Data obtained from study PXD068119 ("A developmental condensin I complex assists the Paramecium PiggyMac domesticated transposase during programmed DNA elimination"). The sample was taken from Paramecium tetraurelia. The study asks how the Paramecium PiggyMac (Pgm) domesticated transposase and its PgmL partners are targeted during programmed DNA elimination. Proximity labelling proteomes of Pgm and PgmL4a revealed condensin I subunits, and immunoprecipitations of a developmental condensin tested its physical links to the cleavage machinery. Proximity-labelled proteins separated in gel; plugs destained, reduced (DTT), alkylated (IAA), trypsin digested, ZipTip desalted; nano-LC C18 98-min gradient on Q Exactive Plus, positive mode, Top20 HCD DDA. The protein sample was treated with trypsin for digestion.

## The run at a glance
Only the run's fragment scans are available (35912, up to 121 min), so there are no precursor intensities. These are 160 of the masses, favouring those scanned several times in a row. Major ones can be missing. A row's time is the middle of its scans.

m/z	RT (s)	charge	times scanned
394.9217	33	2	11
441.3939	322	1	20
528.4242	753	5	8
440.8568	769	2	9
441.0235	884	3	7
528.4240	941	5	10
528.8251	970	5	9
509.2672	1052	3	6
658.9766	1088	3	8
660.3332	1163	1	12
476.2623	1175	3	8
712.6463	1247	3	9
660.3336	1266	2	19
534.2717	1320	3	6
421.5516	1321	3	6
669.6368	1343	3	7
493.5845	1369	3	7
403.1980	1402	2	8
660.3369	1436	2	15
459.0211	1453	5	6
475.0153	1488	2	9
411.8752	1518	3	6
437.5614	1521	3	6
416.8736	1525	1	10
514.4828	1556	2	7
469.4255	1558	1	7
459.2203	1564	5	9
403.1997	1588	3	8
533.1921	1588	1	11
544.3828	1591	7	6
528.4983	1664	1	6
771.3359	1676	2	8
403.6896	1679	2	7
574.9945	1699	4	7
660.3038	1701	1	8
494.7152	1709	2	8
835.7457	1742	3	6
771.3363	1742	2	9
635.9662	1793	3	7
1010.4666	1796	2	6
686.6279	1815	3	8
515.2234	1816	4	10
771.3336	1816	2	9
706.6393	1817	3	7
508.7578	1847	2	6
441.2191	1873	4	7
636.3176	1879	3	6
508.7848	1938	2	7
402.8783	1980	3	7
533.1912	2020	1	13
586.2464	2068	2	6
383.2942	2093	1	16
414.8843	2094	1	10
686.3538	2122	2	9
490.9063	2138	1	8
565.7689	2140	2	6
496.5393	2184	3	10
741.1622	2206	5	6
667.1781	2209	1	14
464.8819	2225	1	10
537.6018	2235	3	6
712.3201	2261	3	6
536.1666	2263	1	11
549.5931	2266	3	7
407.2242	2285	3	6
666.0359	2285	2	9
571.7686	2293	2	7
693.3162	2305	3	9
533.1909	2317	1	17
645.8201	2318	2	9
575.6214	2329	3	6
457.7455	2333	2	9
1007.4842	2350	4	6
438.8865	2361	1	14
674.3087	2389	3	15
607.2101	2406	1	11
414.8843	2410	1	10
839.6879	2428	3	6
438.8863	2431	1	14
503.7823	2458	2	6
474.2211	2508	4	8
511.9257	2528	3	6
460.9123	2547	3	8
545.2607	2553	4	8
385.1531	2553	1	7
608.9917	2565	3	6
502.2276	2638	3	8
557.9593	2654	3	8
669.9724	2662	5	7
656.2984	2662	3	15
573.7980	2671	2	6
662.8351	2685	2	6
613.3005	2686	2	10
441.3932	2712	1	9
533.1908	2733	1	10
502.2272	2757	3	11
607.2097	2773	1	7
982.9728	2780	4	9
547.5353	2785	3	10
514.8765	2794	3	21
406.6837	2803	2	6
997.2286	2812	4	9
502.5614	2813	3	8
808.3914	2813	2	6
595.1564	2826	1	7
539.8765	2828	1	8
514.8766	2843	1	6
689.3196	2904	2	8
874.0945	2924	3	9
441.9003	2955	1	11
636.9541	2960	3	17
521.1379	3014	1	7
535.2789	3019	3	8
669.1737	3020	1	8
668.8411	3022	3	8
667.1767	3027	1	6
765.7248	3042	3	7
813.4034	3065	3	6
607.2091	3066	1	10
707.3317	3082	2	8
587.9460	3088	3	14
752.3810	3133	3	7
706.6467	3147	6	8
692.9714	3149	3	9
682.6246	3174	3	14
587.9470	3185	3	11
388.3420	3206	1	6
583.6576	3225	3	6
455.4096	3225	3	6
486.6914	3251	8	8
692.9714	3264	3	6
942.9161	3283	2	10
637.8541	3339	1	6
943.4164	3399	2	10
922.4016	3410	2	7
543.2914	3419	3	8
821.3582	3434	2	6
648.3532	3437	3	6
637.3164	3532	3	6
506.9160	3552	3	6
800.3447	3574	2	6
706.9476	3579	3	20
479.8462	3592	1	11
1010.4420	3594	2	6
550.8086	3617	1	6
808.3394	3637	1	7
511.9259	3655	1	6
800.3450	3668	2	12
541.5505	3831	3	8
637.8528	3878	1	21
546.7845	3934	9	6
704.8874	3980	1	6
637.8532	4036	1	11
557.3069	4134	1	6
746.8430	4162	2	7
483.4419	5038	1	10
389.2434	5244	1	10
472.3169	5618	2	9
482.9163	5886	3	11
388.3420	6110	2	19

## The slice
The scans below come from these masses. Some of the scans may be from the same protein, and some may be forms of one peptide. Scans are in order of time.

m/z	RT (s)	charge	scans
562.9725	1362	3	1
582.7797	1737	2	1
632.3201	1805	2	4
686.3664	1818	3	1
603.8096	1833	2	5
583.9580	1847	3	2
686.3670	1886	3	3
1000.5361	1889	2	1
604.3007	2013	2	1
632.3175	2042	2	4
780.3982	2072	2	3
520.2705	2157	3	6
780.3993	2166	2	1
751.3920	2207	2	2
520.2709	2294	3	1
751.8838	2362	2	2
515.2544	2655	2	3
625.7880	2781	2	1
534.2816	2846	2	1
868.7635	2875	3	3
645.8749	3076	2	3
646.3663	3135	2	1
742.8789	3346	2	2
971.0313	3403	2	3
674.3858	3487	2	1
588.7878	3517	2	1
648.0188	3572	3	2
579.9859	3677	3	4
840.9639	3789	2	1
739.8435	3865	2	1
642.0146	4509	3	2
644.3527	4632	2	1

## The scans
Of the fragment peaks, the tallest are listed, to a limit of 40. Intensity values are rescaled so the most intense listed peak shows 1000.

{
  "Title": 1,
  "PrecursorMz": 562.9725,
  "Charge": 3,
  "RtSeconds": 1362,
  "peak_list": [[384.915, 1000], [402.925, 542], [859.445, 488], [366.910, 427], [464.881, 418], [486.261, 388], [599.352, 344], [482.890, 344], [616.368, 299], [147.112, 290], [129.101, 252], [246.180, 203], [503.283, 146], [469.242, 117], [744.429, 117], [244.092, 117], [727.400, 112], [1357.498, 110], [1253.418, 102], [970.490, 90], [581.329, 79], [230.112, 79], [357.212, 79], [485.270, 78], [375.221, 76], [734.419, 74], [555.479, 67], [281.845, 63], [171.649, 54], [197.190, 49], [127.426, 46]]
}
Sequence: KQTQLTQDQIQEVK
Conf.: near certain, 99%
Other candidates: none in contention
Peak annotations:
m/z 129.101: y1-H2O
m/z 147.112: y1
m/z 230.112: int. QT
m/z 244.092: int. QD
m/z 246.180: y2
m/z 357.212: y3-H2O
m/z 375.221: y3
m/z 469.242: b4-NH3
m/z 485.270: y4-H2O
m/z 486.261: b4
m/z 503.283: y4
m/z 599.352: b5
m/z 616.368: y5
m/z 727.400: y6-NH3
m/z 744.429: y6
m/z 859.445: y7
m/z 970.490: y8-NH3

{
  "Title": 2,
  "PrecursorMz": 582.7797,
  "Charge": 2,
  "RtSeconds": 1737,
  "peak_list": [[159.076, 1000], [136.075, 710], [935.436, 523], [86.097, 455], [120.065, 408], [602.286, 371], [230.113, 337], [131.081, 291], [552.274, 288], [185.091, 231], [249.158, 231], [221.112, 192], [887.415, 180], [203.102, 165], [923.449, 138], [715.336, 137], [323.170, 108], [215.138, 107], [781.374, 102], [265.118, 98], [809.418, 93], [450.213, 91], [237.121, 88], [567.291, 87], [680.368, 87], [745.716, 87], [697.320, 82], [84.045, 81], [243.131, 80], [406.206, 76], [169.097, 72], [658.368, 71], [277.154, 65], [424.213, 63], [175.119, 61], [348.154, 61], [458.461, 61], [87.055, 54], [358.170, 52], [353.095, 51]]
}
Sequence: SAAPPQTQYTT
Conf.: near certain, 99%
Other candidates: none in contention
Peak annotations:
m/z 84.045: imm. Q-NH3
m/z 120.065: y1
m/z 131.081: a2
m/z 136.075: imm. Y
m/z 159.076: b2
m/z 169.097: int. AP
m/z 203.102: y2-H2O
m/z 221.112: y2
m/z 230.113: b3
m/z 237.121: int. YT-CO
m/z 265.118: int. YT
m/z 323.170: int. PPQ
m/z 358.170: int. QTQ
m/z 406.206: b5-H2O
m/z 424.213: b5
m/z 552.274: b6
m/z 715.336: int. PPQTQY
m/z 781.374: b8
m/z 935.436: y8

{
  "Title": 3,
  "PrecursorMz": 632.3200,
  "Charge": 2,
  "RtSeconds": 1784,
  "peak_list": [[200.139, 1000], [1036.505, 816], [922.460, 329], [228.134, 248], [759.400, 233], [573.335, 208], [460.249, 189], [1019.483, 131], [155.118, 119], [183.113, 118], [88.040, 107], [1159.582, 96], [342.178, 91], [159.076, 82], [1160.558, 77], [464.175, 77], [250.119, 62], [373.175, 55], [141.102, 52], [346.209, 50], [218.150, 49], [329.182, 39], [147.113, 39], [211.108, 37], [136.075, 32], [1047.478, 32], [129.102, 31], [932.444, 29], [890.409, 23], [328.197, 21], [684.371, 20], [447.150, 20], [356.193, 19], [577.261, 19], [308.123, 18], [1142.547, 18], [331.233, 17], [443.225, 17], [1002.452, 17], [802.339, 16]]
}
Sequence: NINYE(+57.02)LNQAK
Conf.: very likely, 90%
Other candidates: none in contention
Peak annotations:
m/z 129.102: y1-H2O
m/z 136.075: imm. Y
m/z 147.113: y1
m/z 200.139: a2
m/z 211.108: b2-NH3
m/z 218.150: y2
m/z 228.134: b2
m/z 328.197: y3-H2O
m/z 329.182: y3-NH3
m/z 342.178: b3
m/z 346.209: y3
m/z 356.193: int. LNQ
m/z 443.225: y4-NH3
m/z 460.249: y4
m/z 464.175: int. NYE(+57.02)
m/z 573.335: y5
m/z 577.261: int. INYE(+57.02)
m/z 759.400: y6
m/z 922.460: y7
m/z 1019.483: y8-NH3
m/z 1036.505: y8

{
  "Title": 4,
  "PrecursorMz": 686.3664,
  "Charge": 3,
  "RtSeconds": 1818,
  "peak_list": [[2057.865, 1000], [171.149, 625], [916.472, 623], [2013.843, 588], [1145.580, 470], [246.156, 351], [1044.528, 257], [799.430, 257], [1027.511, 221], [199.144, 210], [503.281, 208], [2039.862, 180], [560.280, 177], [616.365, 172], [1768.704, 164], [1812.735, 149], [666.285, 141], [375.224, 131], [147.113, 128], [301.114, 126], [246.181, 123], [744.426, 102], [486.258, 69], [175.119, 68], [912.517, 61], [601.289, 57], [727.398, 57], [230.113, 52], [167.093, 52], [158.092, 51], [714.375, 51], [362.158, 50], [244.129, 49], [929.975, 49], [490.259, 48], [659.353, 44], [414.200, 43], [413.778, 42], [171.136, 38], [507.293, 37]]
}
Relative to scan 1, the neutral mass is about 370.18 Da heavier. The peaks in common include that scan's y1, y2, y3, y4, y5 and y6.
Sequence: VVDKQTQLTQD(+57.02)QIQEVK
Conf.: very likely, 90%
Other candidates: none in contention
Peak annotations:
m/z 147.113: y1
m/z 171.149: a2
m/z 199.144: b2
m/z 230.113: int. QT
m/z 244.129: int. DK
m/z 246.181: y2
m/z 301.114: int. QD(+57.02)
m/z 375.224: y3
m/z 414.200: int. D(+57.02)QI
m/z 486.258: y4-NH3
m/z 503.281: y4
m/z 616.365: y5
m/z 727.398: y6-NH3
m/z 744.426: y6
m/z 799.430: b7
m/z 912.517: b8
m/z 916.472: y7
m/z 929.975: y15^2
m/z 1027.511: y8-NH3
m/z 1044.528: y8
m/z 1145.580: y9

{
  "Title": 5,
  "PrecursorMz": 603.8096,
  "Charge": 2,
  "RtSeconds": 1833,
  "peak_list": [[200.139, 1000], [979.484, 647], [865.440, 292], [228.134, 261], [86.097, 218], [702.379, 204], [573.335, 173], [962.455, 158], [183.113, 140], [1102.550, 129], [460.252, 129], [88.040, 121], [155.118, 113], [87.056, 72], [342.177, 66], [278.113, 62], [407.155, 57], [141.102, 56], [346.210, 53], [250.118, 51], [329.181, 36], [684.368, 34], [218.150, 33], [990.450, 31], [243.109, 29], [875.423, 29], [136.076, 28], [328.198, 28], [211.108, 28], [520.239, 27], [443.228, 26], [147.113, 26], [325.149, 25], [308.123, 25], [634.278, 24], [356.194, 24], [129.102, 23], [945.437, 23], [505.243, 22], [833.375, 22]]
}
Compared with scan 3, this peptide measures about 57.02 Da lighter. Recurring here: that scan's b2, b3, y1, y2, y3, y4 and y5. Shifted by that mass: scan 3's y6 to 702.379, y7 to 865.440, y8 to 979.484.
Sequence: NINYELNQAK
Conf.: near certain, 99%
Other candidates: none in contention
Peak annotations:
m/z 86.097: imm. L/I
m/z 87.056: a1
m/z 129.102: y1-H2O
m/z 136.076: imm. Y
m/z 147.113: y1
m/z 200.139: a2
m/z 211.108: b2-NH3
m/z 218.150: y2
m/z 228.134: b2
m/z 243.109: int. NQ
m/z 250.118: int. NY-CO
m/z 278.113: int. NY
m/z 325.149: b3-NH3
m/z 328.198: y3-H2O
m/z 329.181: y3-NH3
m/z 342.177: b3
m/z 346.210: y3
m/z 356.194: int. LNQ
m/z 407.155: int. NYE
m/z 443.228: y4-NH3
m/z 460.252: y4
m/z 505.243: b4
m/z 520.239: int. INYE
m/z 573.335: y5
m/z 634.278: b5
m/z 684.368: y6-H2O
m/z 702.379: y6
m/z 865.440: y7
m/z 962.455: y8-NH3
m/z 979.484: y8

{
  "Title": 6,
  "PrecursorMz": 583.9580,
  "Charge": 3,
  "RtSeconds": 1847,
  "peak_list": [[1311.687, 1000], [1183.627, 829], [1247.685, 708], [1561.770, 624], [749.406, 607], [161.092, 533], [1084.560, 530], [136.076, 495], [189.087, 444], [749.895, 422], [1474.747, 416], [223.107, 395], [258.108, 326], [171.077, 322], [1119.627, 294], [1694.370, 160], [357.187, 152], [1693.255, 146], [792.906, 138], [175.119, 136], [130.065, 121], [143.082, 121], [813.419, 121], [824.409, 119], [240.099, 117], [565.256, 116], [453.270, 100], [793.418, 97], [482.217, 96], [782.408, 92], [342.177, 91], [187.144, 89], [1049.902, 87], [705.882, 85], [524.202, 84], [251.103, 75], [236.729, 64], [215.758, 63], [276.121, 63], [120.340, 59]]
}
Sequence: TSSYQVDRPPIM(+15.99)PSR
Conf.: near certain, 99%
Other candidates: none in contention
Peak annotations:
m/z 136.076: imm. Y
m/z 161.092: a2
m/z 171.077: b2-H2O
m/z 175.119: y1
m/z 189.087: b2
m/z 223.107: int. SY-CO
m/z 251.103: int. SY
m/z 258.108: b3-H2O
m/z 276.121: b3
m/z 342.177: y3-NH3
m/z 1084.560: y9
m/z 1119.627: y10-CH4SO
m/z 1183.627: y10
m/z 1247.685: y11-CH4SO
m/z 1311.687: y11
m/z 1474.747: y12
m/z 1561.770: y13

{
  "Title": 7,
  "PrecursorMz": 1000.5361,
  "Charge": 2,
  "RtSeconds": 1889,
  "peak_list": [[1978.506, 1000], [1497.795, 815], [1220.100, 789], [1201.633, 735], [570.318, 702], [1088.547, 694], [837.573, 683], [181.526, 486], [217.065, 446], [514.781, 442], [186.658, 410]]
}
Sequence: VVDKQTQLTQDQIQEVK
Conf.: very likely, 90%
Other candidates: none in contention
Peak annotations:
m/z 570.318: b5
m/z 1088.547: y9
m/z 1201.633: y10
m/z 1497.795: b13

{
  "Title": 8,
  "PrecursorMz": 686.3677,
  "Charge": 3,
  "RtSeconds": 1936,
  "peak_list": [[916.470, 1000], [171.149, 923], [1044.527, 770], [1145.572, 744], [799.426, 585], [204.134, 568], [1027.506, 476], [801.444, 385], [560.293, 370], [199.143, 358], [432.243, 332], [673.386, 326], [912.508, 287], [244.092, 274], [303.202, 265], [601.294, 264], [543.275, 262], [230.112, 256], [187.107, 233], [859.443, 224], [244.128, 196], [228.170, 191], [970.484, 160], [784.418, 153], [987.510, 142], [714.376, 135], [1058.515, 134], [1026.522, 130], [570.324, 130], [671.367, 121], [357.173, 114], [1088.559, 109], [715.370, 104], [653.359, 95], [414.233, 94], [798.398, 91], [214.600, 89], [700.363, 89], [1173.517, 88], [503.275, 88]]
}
Sequence: not identified

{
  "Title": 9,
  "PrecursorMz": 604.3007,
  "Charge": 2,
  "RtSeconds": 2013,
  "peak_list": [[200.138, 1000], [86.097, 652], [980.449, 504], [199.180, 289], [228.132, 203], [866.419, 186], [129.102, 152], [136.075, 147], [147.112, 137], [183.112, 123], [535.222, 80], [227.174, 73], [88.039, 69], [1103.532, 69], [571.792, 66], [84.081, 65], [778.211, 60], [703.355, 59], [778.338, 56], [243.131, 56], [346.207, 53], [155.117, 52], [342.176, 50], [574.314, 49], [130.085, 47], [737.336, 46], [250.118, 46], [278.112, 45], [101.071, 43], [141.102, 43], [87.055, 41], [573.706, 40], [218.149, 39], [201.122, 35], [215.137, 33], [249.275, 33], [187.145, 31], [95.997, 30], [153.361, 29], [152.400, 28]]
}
Against scan 5, this peptide measures about 0.98 Da heavier. Recurring here: scan 5's b2, b3, y1, y2 and y3. Shifted by that mass: that scan's y5 to 574.314, y6 to 703.355, y7 to 866.419, y8 to 980.449.
Sequence: NINYELN(+0.98)QAK
Conf.: very likely, 90%
Other candidates: none in contention
Peak annotations:
m/z 84.081: imm. K-NH3
m/z 86.097: imm. L/I
m/z 87.055: a1
m/z 101.071: imm. Q
m/z 129.102: y1-H2O
m/z 130.085: y1-NH3
m/z 136.075: imm. Y
m/z 147.112: y1
m/z 200.138: a2
m/z 201.122: y2-NH3
m/z 215.137: int. EL-CO
m/z 218.149: y2
m/z 228.132: b2
m/z 243.131: int. EL
m/z 250.118: int. NY-CO
m/z 278.112: int. NY
m/z 342.176: b3
m/z 346.207: y3
m/z 574.314: y5
m/z 703.355: y6
m/z 866.419: y7
m/z 980.449: y8

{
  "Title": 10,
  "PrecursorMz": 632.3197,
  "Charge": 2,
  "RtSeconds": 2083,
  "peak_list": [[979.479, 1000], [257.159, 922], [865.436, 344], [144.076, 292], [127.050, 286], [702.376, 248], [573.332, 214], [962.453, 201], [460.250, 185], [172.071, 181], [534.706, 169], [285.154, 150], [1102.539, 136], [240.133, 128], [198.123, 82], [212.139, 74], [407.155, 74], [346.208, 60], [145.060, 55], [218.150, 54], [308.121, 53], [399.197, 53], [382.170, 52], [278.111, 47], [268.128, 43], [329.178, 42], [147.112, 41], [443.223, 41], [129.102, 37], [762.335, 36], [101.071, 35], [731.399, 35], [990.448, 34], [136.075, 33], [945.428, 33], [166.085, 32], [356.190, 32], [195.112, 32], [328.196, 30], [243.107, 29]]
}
The same precursor as scan 3, but 5 min later. A modification may sit on another residue here, which would move the fragments between the two sites. Recurring here: that scan's y1, y2, y3, y4 and y5.
Sequence: (+57.02)-NINYELNQAK
Conf.: likely, 75%
Other candidates: none of these, long shot, 25%
Peak annotations:
m/z 101.071: imm. Q
m/z 129.102: y1-H2O
m/z 136.075: imm. Y
m/z 144.076: a1
m/z 147.112: y1
m/z 172.071: b1
m/z 218.150: y2
m/z 243.107: int. NQ
m/z 257.159: a2
m/z 268.128: b2-NH3
m/z 278.111: int. NY
m/z 285.154: b2
m/z 328.196: y3-H2O
m/z 329.178: y3-NH3
m/z 346.208: y3
m/z 356.190: int. LNQ
m/z 382.170: b3-NH3
m/z 399.197: b3
m/z 407.155: int. NYE
m/z 443.223: y4-NH3
m/z 460.250: y4
m/z 573.332: y5
m/z 702.376: y6
m/z 865.436: y7
m/z 962.453: y8-NH3
m/z 979.479: y8

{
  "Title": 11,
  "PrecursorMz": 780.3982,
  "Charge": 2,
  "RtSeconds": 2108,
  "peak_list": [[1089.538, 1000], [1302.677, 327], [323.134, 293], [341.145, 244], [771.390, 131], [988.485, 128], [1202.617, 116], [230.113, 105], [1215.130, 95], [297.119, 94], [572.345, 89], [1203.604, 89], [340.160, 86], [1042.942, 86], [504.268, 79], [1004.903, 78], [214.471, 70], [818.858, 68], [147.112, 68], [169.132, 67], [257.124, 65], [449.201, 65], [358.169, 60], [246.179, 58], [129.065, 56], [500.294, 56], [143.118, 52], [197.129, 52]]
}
Sequence: QTQLTQDQIQ(+0.98)EVK
Conf.: likely, 65%
Other candidates: QTQLTQ(+0.98)DQIQEVK, long shot, 20%; QTQLTQDQ(+0.98)IQEVK, long shot, 10%
Peak annotations for the first candidate:
m/z 147.112: y1
m/z 230.113: b2
m/z 246.179: y2
m/z 340.160: b3-H2O
m/z 341.145: b3-NH3
m/z 358.169: b3
m/z 504.268: y4
m/z 771.390: parent-H2O^2
m/z 988.485: y8
m/z 1089.538: y9
m/z 1202.617: y10

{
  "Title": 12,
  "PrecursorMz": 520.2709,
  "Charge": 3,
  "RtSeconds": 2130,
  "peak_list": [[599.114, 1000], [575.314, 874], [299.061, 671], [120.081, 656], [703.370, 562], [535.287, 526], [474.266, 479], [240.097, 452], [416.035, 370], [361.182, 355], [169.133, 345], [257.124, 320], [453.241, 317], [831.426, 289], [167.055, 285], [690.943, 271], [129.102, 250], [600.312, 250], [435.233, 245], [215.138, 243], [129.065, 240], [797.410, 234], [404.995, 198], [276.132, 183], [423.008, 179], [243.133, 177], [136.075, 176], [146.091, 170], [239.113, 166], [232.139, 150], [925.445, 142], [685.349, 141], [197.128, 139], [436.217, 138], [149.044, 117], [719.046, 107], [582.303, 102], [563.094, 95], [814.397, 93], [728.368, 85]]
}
Sequence: QQPVFQQQTLE(+57.02)R
Conf.: long shot, 35%
Other candidates: none of these, likely, 65%
Peak annotations:
m/z 120.081: imm. F
m/z 169.133: int. PV-CO
m/z 197.128: int. PV
m/z 215.138: int. TL
m/z 239.113: b2-H2O
m/z 240.097: b2-NH3
m/z 257.124: b2
m/z 276.132: int. FQ
m/z 361.182: y2
m/z 435.233: b4-H2O
m/z 436.217: b4-NH3
m/z 453.241: b4
m/z 474.266: y3
m/z 575.314: y4
m/z 582.303: b5-H2O
m/z 600.312: b5
m/z 703.370: y5
m/z 728.368: b6
m/z 814.397: y6-NH3
m/z 831.426: y6

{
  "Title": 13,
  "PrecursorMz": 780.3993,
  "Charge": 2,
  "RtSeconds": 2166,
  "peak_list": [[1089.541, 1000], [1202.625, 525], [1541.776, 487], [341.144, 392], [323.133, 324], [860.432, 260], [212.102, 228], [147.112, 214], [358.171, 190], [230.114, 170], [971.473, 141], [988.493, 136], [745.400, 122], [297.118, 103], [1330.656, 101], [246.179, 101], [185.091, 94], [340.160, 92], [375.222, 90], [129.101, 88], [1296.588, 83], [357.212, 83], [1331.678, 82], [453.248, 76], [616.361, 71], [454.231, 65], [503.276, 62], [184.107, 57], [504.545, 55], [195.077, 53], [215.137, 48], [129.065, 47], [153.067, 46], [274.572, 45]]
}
Relative to scan 1, this peptide measures about 127.11 Da lighter. Recurring here: that scan's y1, y2, y3, y4 and y5.
Sequence: QTQLTQDQ(+0.98)IQEVK
Conf.: near certain, 98%
Other candidates: none in contention
Peak annotations:
m/z 129.101: y1-H2O
m/z 147.112: y1
m/z 212.102: b2-H2O
m/z 215.137: int. LT
m/z 230.114: b2
m/z 246.179: y2
m/z 340.160: b3-H2O
m/z 341.144: b3-NH3
m/z 357.212: y3-H2O
m/z 358.171: b3
m/z 375.222: y3
m/z 453.248: b4-H2O
m/z 454.231: b4-NH3
m/z 503.276: y4
m/z 616.361: y5
m/z 745.400: y6
m/z 860.432: y7
m/z 971.473: y8-NH3
m/z 988.493: y8
m/z 1089.541: y9
m/z 1202.625: y10
m/z 1296.588: b11-H2O

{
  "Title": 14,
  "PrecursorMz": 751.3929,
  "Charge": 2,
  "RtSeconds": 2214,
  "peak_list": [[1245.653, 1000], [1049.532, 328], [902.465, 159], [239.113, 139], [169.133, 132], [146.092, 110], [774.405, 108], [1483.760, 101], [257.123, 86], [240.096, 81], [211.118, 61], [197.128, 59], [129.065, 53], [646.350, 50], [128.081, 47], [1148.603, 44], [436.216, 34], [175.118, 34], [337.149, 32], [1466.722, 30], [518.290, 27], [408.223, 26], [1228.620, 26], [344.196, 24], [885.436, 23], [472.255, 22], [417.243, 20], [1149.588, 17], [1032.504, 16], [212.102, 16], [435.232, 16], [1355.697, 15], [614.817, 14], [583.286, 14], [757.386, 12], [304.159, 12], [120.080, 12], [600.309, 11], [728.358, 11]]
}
Sequence: QQPVFQQQTLER
Conf.: near certain, 99%
Other candidates: none in contention
Peak annotations:
m/z 120.080: imm. F
m/z 169.133: int. PV-CO
m/z 175.118: y1
m/z 197.128: int. PV
m/z 239.113: b2-H2O
m/z 240.096: b2-NH3
m/z 257.123: b2
m/z 304.159: y2
m/z 337.149: b3-NH3
m/z 344.196: int. PVF
m/z 417.243: y3
m/z 435.232: b4-H2O
m/z 436.216: b4-NH3
m/z 472.255: int. QPVF
m/z 518.290: y4
m/z 583.286: b5-NH3
m/z 600.309: b5
m/z 614.817: y10-NH3^2
m/z 646.350: y5
m/z 757.386: y6-NH3
m/z 774.405: y6
m/z 885.436: y7-NH3
m/z 902.465: y7
m/z 1032.504: y8-NH3
m/z 1049.532: y8
m/z 1148.603: y9
m/z 1228.620: y10-NH3
m/z 1245.653: y10
m/z 1355.697: y11-H2O

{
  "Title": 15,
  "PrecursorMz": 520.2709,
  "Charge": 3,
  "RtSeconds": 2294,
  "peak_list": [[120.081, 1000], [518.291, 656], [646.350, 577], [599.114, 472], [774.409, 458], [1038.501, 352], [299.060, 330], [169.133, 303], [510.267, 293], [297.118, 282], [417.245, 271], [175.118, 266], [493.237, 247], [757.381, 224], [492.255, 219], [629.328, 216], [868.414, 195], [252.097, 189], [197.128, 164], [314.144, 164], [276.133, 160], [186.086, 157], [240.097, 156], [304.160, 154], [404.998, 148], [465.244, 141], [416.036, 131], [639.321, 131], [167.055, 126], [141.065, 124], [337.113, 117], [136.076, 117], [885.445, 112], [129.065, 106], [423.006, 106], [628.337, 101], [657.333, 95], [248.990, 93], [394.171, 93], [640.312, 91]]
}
Compared with scan 14, the neutral mass is about 57.02 Da heavier. Shared peaks include scan 14's y1, y2, y3, y4, y5 and y6. Moved by the same mass: that scan's b2 to 314.144, b5 to 657.333.
Sequence: (+57.02)-QQPVFQQQTLER
Conf.: very likely, 85%
Other candidates: none of these, long shot, 15%
Peak annotations:
m/z 120.081: imm. F
m/z 169.133: int. PV-CO
m/z 175.118: y1
m/z 186.086: b1
m/z 197.128: int. PV
m/z 276.133: int. FQ
m/z 297.118: b2-NH3
m/z 304.160: y2
m/z 314.144: b2
m/z 394.171: b3-NH3
m/z 417.245: y3
m/z 492.255: b4-H2O
m/z 493.237: b4-NH3
m/z 510.267: b4
m/z 518.291: y4
m/z 628.337: y5-H2O
m/z 629.328: y5-NH3
m/z 639.321: b5-H2O
m/z 640.312: b5-NH3
m/z 646.350: y5
m/z 657.333: b5
m/z 757.381: y6-NH3
m/z 774.409: y6
m/z 885.445: y7-NH3

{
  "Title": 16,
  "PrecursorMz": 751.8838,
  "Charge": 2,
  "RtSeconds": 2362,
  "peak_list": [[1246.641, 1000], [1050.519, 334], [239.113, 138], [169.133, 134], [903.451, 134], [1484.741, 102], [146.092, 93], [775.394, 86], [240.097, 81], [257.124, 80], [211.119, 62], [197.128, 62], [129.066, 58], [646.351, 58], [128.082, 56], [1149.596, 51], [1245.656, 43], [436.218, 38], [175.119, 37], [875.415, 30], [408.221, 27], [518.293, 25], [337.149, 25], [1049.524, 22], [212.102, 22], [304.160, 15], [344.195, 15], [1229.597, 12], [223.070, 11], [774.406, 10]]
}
Against scan 14, this peptide measures about 0.98 Da heavier. Shared peaks include that scan's b2, y1, y2, y4 and y5. Moved by the same mass: that scan's y6 to 775.394, y7 to 903.451, y8 to 1050.519, y9 to 1149.596, y10 to 1246.641.
Sequence: QQPVFQQ(+0.98)QTLER
Conf.: likely, 65%
Other candidates: QQPVFQ(+0.98)QQTLER, long shot, 30%
Peak annotations for the first candidate:
m/z 169.133: int. PV-CO
m/z 175.119: y1
m/z 197.128: int. PV
m/z 239.113: b2-H2O
m/z 240.097: b2-NH3
m/z 257.124: b2
m/z 304.160: y2
m/z 337.149: b3-NH3
m/z 344.195: int. PVF
m/z 436.218: b4-NH3
m/z 518.293: y4
m/z 646.351: y5
m/z 775.394: y6
m/z 903.451: y7
m/z 1050.519: y8
m/z 1149.596: y9
m/z 1246.641: y10

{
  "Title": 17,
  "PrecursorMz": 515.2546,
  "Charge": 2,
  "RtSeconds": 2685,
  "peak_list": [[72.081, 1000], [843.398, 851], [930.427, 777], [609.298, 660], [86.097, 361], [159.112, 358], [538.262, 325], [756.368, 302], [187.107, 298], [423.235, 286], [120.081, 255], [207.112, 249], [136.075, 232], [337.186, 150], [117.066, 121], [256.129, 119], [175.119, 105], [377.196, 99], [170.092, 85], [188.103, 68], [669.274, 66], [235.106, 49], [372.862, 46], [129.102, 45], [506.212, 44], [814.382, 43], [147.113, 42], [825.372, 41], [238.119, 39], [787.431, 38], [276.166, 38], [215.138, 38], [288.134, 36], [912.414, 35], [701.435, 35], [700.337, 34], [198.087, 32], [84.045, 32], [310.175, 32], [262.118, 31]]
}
Sequence: VSSFADFTR
Conf.: near certain, 99%
Other candidates: none in contention
Peak annotations:
m/z 72.081: imm. V
m/z 120.081: imm. F
m/z 159.112: a2
m/z 175.119: y1
m/z 187.107: b2
m/z 207.112: int. SF-CO
m/z 235.106: int. SF
m/z 256.129: b3-H2O
m/z 276.166: y2
m/z 423.235: y3
m/z 538.262: y4
m/z 609.298: y5
m/z 756.368: y6
m/z 843.398: y7
m/z 912.414: y8-H2O
m/z 930.427: y8

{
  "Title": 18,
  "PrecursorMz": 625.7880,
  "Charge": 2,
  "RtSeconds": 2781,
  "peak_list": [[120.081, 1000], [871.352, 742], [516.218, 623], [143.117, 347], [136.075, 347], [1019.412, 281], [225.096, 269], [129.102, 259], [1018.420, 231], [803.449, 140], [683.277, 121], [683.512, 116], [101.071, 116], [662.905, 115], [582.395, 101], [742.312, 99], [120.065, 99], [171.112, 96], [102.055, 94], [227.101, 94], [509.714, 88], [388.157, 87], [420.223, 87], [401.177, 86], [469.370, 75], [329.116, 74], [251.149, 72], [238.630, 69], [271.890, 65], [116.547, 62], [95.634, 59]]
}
Sequence: SHYQPEEFLT
Conf.: near certain, 99%
Other candidates: none in contention
Peak annotations:
m/z 101.071: imm. Q
m/z 102.055: y1-H2O
m/z 120.065: y1
m/z 120.081: imm. F
m/z 136.075: imm. Y
m/z 225.096: b2
m/z 227.101: int. PE
m/z 388.157: b3
m/z 509.714: b8^2
m/z 516.218: b4
m/z 742.312: b6
m/z 871.352: b7
m/z 1018.420: b8

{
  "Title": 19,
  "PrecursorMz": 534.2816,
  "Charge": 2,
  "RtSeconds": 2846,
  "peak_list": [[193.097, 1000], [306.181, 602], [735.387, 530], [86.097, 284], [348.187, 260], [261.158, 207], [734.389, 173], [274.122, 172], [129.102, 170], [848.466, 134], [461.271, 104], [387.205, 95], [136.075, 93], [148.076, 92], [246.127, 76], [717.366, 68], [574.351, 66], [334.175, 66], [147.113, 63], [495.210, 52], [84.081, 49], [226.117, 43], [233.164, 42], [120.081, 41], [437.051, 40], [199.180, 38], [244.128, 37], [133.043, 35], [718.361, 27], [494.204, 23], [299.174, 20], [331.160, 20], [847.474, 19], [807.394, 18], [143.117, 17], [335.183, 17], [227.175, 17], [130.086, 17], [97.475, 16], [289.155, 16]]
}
Sequence: (+57.02)-YIC(+57.02)LISNK
Conf.: very likely, 85%
Other candidates: none of these, long shot, 15%
Peak annotations:
m/z 84.081: imm. K-NH3
m/z 86.097: imm. L/I
m/z 129.102: y1-H2O
m/z 130.086: y1-NH3
m/z 133.043: imm. C(cam)
m/z 136.075: imm. Y
m/z 147.113: y1
m/z 193.097: a1
m/z 199.180: int. LI-CO
m/z 227.175: int. LI
m/z 244.128: y2-NH3
m/z 246.127: int. IC(+57.02)-CO
m/z 261.158: y2
m/z 274.122: int. IC(+57.02)
m/z 306.181: a2
m/z 331.160: y3-NH3
m/z 334.175: b2
m/z 348.187: y3
m/z 387.205: int. IC(+57.02)L
m/z 461.271: y4
m/z 494.204: b3
m/z 574.351: y5
m/z 717.366: y6-NH3
m/z 734.389: y6
m/z 807.394: b6
m/z 847.474: y7

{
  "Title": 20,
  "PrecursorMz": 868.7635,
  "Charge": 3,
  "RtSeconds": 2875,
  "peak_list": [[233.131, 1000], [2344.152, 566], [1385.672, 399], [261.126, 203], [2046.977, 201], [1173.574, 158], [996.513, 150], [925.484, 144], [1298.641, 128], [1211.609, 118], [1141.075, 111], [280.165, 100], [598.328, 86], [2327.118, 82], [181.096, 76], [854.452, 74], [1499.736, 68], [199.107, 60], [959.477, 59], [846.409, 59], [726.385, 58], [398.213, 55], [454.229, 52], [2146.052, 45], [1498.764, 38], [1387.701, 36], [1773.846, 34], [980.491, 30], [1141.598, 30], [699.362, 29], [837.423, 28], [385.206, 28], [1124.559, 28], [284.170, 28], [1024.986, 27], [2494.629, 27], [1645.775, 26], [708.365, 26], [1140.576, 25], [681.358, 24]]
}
Sequence: M(+15.99)LPTVSSVQM(+15.99)ISSSQAAQQSLNHK
Conf.: near certain, 99%
Other candidates: none in contention
Peak annotations:
m/z 181.096: int. PT-H2O
m/z 199.107: int. PT
m/z 233.131: a2
m/z 261.126: b2
m/z 284.170: y2
m/z 385.206: int. PTVS
m/z 398.213: y3
m/z 598.328: y5
m/z 726.385: y6
m/z 837.423: y7-NH3
m/z 854.452: y7
m/z 925.484: y8
m/z 959.477: b9
m/z 996.513: y9
m/z 1211.609: y11
m/z 1298.641: y12
m/z 1385.672: y13
m/z 1498.764: y14
m/z 1645.775: y15
m/z 1773.846: y16
m/z 2046.977: y19
m/z 2146.052: y20
m/z 2327.118: y22-NH3
m/z 2344.152: y22

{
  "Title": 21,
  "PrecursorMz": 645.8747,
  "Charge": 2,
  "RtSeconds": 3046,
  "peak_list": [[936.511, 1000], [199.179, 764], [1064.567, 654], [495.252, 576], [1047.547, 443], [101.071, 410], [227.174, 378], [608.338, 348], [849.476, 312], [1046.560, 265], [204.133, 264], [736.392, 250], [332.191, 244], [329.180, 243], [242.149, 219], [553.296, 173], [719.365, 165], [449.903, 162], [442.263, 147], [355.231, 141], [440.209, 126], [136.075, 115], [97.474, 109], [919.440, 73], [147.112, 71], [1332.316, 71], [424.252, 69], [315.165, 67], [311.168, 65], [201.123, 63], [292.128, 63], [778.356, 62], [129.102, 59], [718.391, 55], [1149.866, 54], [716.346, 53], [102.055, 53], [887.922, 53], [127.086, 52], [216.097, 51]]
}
Sequence: ILQSLQIYQGK
Conf.: near certain, 99%
Other candidates: none in contention
Peak annotations:
m/z 101.071: imm. Q
m/z 129.102: y1-H2O
m/z 136.075: imm. Y
m/z 147.112: y1
m/z 199.179: a2
m/z 201.123: int. SL
m/z 204.133: y2
m/z 216.097: int. QS
m/z 227.174: b2
m/z 242.149: int. LQ
m/z 292.128: int. YQ
m/z 311.168: int. LQS-H2O
m/z 315.165: y3-NH3
m/z 329.180: int. LQS
m/z 332.191: y3
m/z 355.231: b3
m/z 424.252: b4-H2O
m/z 442.263: b4
m/z 495.252: y4
m/z 608.338: y5
m/z 719.365: y6-NH3
m/z 736.392: y6
m/z 849.476: y7
m/z 936.511: y8
m/z 1046.560: y9-H2O
m/z 1047.547: y9-NH3
m/z 1064.567: y9

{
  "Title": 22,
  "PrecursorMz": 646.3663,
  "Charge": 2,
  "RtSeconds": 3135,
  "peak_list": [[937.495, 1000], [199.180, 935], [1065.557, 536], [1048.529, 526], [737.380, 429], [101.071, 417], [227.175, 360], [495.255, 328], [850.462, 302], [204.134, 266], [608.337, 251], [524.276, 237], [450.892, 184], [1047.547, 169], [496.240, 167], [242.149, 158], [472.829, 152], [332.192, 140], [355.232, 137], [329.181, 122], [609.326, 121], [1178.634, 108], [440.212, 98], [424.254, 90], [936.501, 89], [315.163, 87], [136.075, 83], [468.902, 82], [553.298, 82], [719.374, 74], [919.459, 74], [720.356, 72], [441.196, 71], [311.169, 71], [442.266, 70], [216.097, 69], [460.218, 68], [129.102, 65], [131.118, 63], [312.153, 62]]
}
Relative to scan 21, the neutral mass is about 0.98 Da heavier. The peaks in common include scan 21's b2, b3, b4, y2, y3, y4 and y5. Moved by the same mass: that scan's y6 to 737.380, y7 to 850.462, y8 to 937.495, y9 to 1065.557.
Sequence: ILQSLQ(+0.98)IYQGK
Conf.: very likely, 90%
Other candidates: none in contention
Peak annotations:
m/z 101.071: imm. Q
m/z 129.102: y1-H2O
m/z 136.075: imm. Y
m/z 199.180: a2
m/z 204.134: y2
m/z 216.097: int. QS
m/z 227.175: b2
m/z 242.149: int. LQ
m/z 311.169: int. LQS-H2O
m/z 315.163: y3-NH3
m/z 329.181: int. LQS
m/z 332.192: y3
m/z 355.232: b3
m/z 424.254: b4-H2O
m/z 442.266: b4
m/z 495.255: y4
m/z 524.276: y9-H2O^2
m/z 608.337: y5
m/z 720.356: y6-NH3
m/z 737.380: y6
m/z 850.462: y7
m/z 937.495: y8
m/z 1047.547: y9-H2O
m/z 1048.529: y9-NH3
m/z 1065.557: y9
m/z 1178.634: y10

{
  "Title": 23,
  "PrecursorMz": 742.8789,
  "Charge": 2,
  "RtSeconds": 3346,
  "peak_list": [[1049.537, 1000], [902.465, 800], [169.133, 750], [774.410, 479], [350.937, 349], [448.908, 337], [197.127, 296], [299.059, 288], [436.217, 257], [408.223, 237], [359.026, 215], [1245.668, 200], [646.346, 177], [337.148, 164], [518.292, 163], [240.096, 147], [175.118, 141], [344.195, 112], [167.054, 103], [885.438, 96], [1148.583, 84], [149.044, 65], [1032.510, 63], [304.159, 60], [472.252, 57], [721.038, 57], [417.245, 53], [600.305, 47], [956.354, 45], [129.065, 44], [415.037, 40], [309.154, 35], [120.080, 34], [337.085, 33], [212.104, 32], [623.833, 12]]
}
Relative to scan 14, this peptide measures about 17.03 Da lighter. Recurring here: that scan's y3, y4, y5, y6, y7, y8, y9 and y10. Moved by the same mass: scan 14's b2 to 240.096.
Sequence: (-17.03)-QQPVFQQQTLER
Conf.: near certain, 99%
Other candidates: none in contention
Peak annotations:
m/z 120.080: imm. F
m/z 169.133: int. PV-CO
m/z 175.118: y1
m/z 197.127: int. PV
m/z 212.104: a2
m/z 240.096: b2
m/z 304.159: y2
m/z 309.154: a3
m/z 337.148: b3
m/z 344.195: int. PVF
m/z 408.223: a4
m/z 417.245: y3
m/z 436.217: b4
m/z 472.252: int. QPVF
m/z 518.292: y4
m/z 646.346: y5
m/z 774.410: y6
m/z 885.438: y7-NH3
m/z 902.465: y7
m/z 1032.510: y8-NH3
m/z 1049.537: y8
m/z 1148.583: y9
m/z 1245.668: y10

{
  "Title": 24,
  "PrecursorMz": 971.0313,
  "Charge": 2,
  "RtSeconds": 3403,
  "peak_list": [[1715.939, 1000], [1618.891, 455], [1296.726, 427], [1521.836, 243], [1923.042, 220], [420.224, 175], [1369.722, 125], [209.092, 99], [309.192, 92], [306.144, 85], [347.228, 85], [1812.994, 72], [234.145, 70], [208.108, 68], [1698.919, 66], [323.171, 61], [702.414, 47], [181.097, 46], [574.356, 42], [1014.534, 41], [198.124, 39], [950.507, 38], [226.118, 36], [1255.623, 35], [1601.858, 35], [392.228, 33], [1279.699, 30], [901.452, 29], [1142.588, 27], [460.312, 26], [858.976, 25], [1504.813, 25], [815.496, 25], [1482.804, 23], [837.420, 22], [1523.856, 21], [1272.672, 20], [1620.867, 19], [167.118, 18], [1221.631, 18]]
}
Sequence: QPPPPQPQQQIQNILSK
Conf.: near certain, 99%
Other candidates: none in contention
Peak annotations:
m/z 198.124: a2
m/z 208.108: b2-H2O
m/z 209.092: b2-NH3
m/z 226.118: b2
m/z 234.145: y2
m/z 306.144: b3-NH3
m/z 323.171: b3
m/z 347.228: y3
m/z 392.228: a4
m/z 420.224: b4
m/z 460.312: y4
m/z 574.356: y5
m/z 702.414: y6
m/z 815.496: y7
m/z 1221.631: b11-H2O
m/z 1279.699: y11-NH3
m/z 1296.726: y11
m/z 1504.813: y13-NH3
m/z 1521.836: y13
m/z 1601.858: y14-NH3
m/z 1618.891: y14
m/z 1698.919: y15-NH3
m/z 1715.939: y15
m/z 1812.994: y16

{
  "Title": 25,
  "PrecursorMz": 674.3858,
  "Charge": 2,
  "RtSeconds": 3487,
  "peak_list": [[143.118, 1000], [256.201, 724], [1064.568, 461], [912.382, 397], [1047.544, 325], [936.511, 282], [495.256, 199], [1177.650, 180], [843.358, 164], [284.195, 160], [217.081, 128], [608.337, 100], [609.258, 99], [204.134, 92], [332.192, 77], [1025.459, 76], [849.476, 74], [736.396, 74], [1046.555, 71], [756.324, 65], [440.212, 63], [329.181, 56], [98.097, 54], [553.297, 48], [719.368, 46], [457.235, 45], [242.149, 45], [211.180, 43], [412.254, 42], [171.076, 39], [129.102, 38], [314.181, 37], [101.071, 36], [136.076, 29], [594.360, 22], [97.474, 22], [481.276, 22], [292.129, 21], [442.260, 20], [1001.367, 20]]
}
Against scan 21, the neutral mass is about 57.02 Da heavier. Shared peaks include scan 21's y2, y3, y4, y5, y6, y7, y8 and y9. Shifted by that mass: that scan's b2 to 284.195, b3 to 412.254.
Sequence: (+57.02)-ILQSLQIYQGK
Conf.: likely, 75%
Other candidates: none of these, long shot, 25%
Peak annotations:
m/z 101.071: imm. Q
m/z 129.102: y1-H2O
m/z 136.076: imm. Y
m/z 143.118: a1
m/z 204.134: y2
m/z 242.149: int. LQ
m/z 256.201: a2
m/z 284.195: b2
m/z 292.129: int. YQ
m/z 314.181: y3-H2O
m/z 329.181: int. LQS
m/z 332.192: y3
m/z 412.254: b3
m/z 457.235: int. QSLQ
m/z 481.276: b4-H2O
m/z 495.256: y4
m/z 594.360: b5-H2O
m/z 608.337: y5
m/z 719.368: y6-NH3
m/z 736.396: y6
m/z 849.476: y7
m/z 936.511: y8
m/z 1046.555: y9-H2O
m/z 1047.544: y9-NH3
m/z 1064.568: y9
m/z 1177.650: y10

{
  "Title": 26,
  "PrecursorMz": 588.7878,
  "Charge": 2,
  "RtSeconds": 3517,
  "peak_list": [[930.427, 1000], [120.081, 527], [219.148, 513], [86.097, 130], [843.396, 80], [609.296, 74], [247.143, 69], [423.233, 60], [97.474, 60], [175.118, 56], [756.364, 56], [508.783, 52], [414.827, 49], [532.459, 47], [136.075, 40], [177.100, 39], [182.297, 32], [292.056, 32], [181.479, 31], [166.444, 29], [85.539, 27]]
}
Against scan 17, the neutral mass is about 147.07 Da heavier. The peaks in common include that scan's y1, y3, y5, y6, y7 and y8.
Sequence: FVSSFADFTR
Conf.: near certain, 99%
Other candidates: none in contention
Peak annotations:
m/z 120.081: imm. F
m/z 175.118: y1
m/z 219.148: a2
m/z 247.143: b2
m/z 423.233: y3
m/z 609.296: y5
m/z 756.364: y6
m/z 843.396: y7
m/z 930.427: y8

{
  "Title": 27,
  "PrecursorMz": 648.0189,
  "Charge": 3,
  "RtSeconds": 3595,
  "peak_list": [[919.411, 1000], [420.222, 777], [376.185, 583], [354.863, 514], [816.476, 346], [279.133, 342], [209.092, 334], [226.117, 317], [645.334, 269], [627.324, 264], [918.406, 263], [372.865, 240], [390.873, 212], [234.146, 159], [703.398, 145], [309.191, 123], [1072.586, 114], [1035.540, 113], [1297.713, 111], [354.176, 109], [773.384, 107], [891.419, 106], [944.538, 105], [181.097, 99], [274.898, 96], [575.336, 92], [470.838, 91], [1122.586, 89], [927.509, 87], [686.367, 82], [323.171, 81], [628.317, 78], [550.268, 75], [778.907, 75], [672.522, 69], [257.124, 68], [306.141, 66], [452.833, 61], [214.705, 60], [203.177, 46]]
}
Against scan 24, this peptide measures about 0.99 Da heavier. The peaks in common include scan 24's b2, b3, b4 and y2. Shifted by that mass: scan 24's y5 to 575.336, y6 to 703.398, y7 to 816.476, y11 to 1297.713.
Sequence: QPPPPQPQQQIQN(+0.98)ILSK
Conf.: very likely, 95%
Other candidates: none in contention
Peak annotations:
m/z 209.092: b2-NH3
m/z 226.117: b2
m/z 234.146: y2
m/z 257.124: int. QQ
m/z 306.141: b3-NH3
m/z 323.171: b3
m/z 354.176: int. QPQ
m/z 420.222: b4
m/z 575.336: y5
m/z 627.324: b6-H2O
m/z 628.317: b6-NH3
m/z 645.334: b6
m/z 686.367: y6-NH3
m/z 703.398: y6
m/z 816.476: y7
m/z 927.509: y8-NH3
m/z 944.538: y8
m/z 1072.586: y9
m/z 1297.713: y11

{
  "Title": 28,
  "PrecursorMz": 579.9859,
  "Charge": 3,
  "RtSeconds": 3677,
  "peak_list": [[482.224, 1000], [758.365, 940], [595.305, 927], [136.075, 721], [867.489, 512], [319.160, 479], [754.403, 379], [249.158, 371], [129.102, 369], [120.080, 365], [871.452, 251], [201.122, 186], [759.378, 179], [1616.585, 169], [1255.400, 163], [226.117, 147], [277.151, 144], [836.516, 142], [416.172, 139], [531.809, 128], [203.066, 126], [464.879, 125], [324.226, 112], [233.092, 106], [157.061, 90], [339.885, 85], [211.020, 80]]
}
Sequence: SDVNKPIILYLYD(+57.02)K
Conf.: likely, 75%
Other candidates: none of these, long shot, 25%
Peak annotations:
m/z 129.102: y1-H2O
m/z 136.075: imm. Y
m/z 203.066: b2
m/z 249.158: int. LY-CO
m/z 277.151: int. LY
m/z 319.160: y2
m/z 324.226: int. PII
m/z 416.172: b4
m/z 482.224: y3
m/z 595.305: y4
m/z 754.403: b7
m/z 758.365: y5
m/z 867.489: b8
m/z 871.452: y6

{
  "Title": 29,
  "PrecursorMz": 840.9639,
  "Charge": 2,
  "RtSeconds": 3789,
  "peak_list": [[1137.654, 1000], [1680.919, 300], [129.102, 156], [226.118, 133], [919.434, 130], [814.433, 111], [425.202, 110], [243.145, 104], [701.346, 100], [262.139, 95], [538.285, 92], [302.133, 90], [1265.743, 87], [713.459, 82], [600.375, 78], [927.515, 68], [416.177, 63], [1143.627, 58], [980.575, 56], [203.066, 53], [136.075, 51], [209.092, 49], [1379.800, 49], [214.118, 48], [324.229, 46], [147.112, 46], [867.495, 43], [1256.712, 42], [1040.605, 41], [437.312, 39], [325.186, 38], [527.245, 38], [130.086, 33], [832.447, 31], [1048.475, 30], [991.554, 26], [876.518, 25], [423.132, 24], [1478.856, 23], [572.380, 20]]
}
Sequence: SDVNKPIILYLYDK
Conf.: near certain, 99%
Other candidates: none in contention
Peak annotations:
m/z 129.102: y1-H2O
m/z 130.086: y1-NH3
m/z 136.075: imm. Y
m/z 147.112: y1
m/z 203.066: b2
m/z 214.118: int. VN
m/z 243.145: int. NK
m/z 262.139: y2
m/z 302.133: b3
m/z 324.229: int. PII
m/z 416.177: b4
m/z 425.202: y3
m/z 437.312: int. PIIL
m/z 527.245: b5-NH3
m/z 538.285: y4
m/z 600.375: int. PIILY
m/z 701.346: y5
m/z 713.459: int. PIILYL
m/z 814.433: y6
m/z 832.447: parent-NH3^2
m/z 867.495: b8
m/z 927.515: y7
m/z 980.575: b9
m/z 1040.605: y8
m/z 1137.654: y9
m/z 1143.627: b10
m/z 1256.712: b11
m/z 1265.743: y10
m/z 1379.800: y11
m/z 1478.856: y12
m/z 1680.919: parent

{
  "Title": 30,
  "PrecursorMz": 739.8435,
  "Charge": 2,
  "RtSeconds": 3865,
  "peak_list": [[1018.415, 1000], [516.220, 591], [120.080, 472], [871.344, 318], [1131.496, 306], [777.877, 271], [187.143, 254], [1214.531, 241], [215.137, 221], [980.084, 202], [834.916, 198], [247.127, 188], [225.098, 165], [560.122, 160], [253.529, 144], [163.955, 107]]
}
Compared with scan 18, this peptide measures about 228.11 Da heavier. Shared peaks include that scan's b2, b4, b7 and b8.
Sequence: SHYQPEEFLTLD
Conf.: near certain, 99%
Other candidates: none in contention
Peak annotations:
m/z 120.080: imm. F
m/z 187.143: int. LT-CO
m/z 215.137: int. LT
m/z 225.098: b2
m/z 247.127: y2
m/z 516.220: b4
m/z 871.344: b7
m/z 1018.415: b8
m/z 1131.496: b9
m/z 1214.531: b10-H2O

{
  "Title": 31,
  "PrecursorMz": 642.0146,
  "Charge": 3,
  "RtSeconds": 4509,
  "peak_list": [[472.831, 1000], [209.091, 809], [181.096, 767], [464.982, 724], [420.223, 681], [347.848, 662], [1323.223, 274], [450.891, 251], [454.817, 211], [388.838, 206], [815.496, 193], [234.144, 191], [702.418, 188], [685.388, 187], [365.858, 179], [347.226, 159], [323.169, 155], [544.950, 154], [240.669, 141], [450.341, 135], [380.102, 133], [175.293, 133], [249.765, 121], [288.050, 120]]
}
Relative to scan 24, the neutral mass is about 17.03 Da lighter. Shared peaks include that scan's y2, y3, y6 and y7. Shifted by that mass: scan 24's b2 to 209.091.
Sequence: (-17.03)-QPPPPQPQQQIQNILSK
Conf.: very likely, 90%
Other candidates: none in contention
Peak annotations:
m/z 181.096: a2
m/z 209.091: b2
m/z 234.144: y2
m/z 323.169: int. PPQ
m/z 347.226: y3
m/z 420.223: int. PPPQ
m/z 685.388: y6-NH3
m/z 702.418: y6
m/z 815.496: y7

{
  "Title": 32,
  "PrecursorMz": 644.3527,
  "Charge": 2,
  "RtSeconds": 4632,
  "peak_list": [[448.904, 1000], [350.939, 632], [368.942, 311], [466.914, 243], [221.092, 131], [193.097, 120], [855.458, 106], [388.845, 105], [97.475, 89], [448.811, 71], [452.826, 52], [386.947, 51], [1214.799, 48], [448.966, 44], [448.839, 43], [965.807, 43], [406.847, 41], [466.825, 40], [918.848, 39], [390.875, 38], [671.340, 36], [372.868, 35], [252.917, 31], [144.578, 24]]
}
Sequence: GYVLDFIYGIK
Conf.: toss-up, 50%
Other candidates: none of these, toss-up, 50%
Peak annotations:
m/z 193.097: a2
m/z 221.092: b2
m/z 855.458: y7

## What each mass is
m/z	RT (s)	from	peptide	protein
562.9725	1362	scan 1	KQTQLTQDQIQEVK	PiggyBac transposable element-derived protein domain-containing protein (A0D1N4)
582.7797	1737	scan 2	SAAPPQTQYTT	PiggyBac transposable element-derived protein domain-containing protein (A0D1N4)
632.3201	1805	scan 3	NINYE(+57.02)LNQAK	PiggyBac transposable element-derived protein domain-containing protein (A0D1N4)
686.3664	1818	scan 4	VVDKQTQLTQD(+57.02)QIQEVK	PiggyBac transposable element-derived protein domain-containing protein (A0D1N4)
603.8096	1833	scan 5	NINYELNQAK	PiggyBac transposable element-derived protein domain-containing protein (A0D1N4)
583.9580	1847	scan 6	TSSYQVDRPPIM(+15.99)PSR	PiggyBac transposable element-derived protein domain-containing protein (A0D1N4)
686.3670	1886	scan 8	unlabelled	-
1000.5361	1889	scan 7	VVDKQTQLTQDQIQEVK	PiggyBac transposable element-derived protein domain-containing protein (A0D1N4)
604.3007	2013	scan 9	NINYELN(+0.98)QAK	PiggyBac transposable element-derived protein domain-containing protein (A0D1N4)
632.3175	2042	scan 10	(+57.02)-NINYELNQAK (uncertain)	PiggyBac transposable element-derived protein domain-containing protein (A0D1N4), if the peptide is right
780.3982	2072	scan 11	QTQLTQDQIQ(+0.98)EVK (site uncertain)	PiggyBac transposable element-derived protein domain-containing protein (A0D1N4)
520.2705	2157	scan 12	QQPVFQQQTLE(+57.02)R (only a guess)	PiggyBac transposable element-derived protein domain-containing protein (A0D1N4), if the peptide is right
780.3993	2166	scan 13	QTQLTQDQ(+0.98)IQEVK	PiggyBac transposable element-derived protein domain-containing protein (A0D1N4)
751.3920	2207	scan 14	QQPVFQQQTLER	PiggyBac transposable element-derived protein domain-containing protein (A0D1N4)
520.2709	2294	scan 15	(+57.02)-QQPVFQQQTLER	PiggyBac transposable element-derived protein domain-containing protein (A0D1N4)
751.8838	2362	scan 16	QQPVFQQ(+0.98)QTLER (site uncertain)	PiggyBac transposable element-derived protein domain-containing protein (A0D1N4)
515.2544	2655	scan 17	VSSFADFTR	PiggyBac transposable element-derived protein domain-containing protein (A0D1N4)
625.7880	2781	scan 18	SHYQPEEFLT	PiggyBac transposable element-derived protein domain-containing protein (A0D1N4)
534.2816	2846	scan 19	(+57.02)-YIC(+57.02)LISNK	PiggyBac transposable element-derived protein domain-containing protein (A0D1N4)
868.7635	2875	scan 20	M(+15.99)LPTVSSVQM(+15.99)ISSSQAAQQSLNHK	PiggyBac transposable element-derived protein domain-containing protein (A0D1N4)
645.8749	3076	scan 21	ILQSLQIYQGK	PiggyBac transposable element-derived protein domain-containing protein (A0D1N4)
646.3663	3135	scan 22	ILQSLQ(+0.98)IYQGK	PiggyBac transposable element-derived protein domain-containing protein (A0D1N4)
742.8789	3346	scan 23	(-17.03)-QQPVFQQQTLER	PiggyBac transposable element-derived protein domain-containing protein (A0D1N4)
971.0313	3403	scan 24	QPPPPQPQQQIQNILSK	PiggyBac transposable element-derived protein domain-containing protein (A0D1N4)
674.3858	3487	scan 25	(+57.02)-ILQSLQIYQGK (uncertain)	PiggyBac transposable element-derived protein domain-containing protein (A0D1N4), if the peptide is right
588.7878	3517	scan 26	FVSSFADFTR	PiggyBac transposable element-derived protein domain-containing protein (A0D1N4)
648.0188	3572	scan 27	QPPPPQPQQQIQN(+0.98)ILSK	PiggyBac transposable element-derived protein domain-containing protein (A0D1N4)
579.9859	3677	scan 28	SDVNKPIILYLYD(+57.02)K (uncertain)	PiggyBac transposable element-derived protein domain-containing protein (A0D1N4), if the peptide is right
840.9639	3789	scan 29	SDVNKPIILYLYDK	PiggyBac transposable element-derived protein domain-containing protein (A0D1N4)
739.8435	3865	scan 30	SHYQPEEFLTLD	PiggyBac transposable element-derived protein domain-containing protein (A0D1N4)
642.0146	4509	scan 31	(-17.03)-QPPPPQPQQQIQNILSK	PiggyBac transposable element-derived protein domain-containing protein (A0D1N4)
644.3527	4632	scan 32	GYVLDFIYGIK (only a guess)	PiggyBac transposable element-derived protein domain-containing protein (A0D1N4), if the peptide is right

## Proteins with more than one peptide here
- Scans 1, 2, 3, 4, 5, 6, 7, 9, 11, 13, 14, 15, 16, 17, 18, 19, 20, 21, 22, 23, 24, 26, 27, 29, 30 and 31: 16 peptides of PiggyBac transposable element-derived protein domain-containing protein (GSPATT00012475001, A0D1N4). These scans cover residues 244-260, 268-278, 316-339, 366-402, 527-534, 608-619, 655-665, 695-711, 747-756 and 766-779 of its 1085 residues. Scans 10, 12, 25, 28 and 32 may belong here too.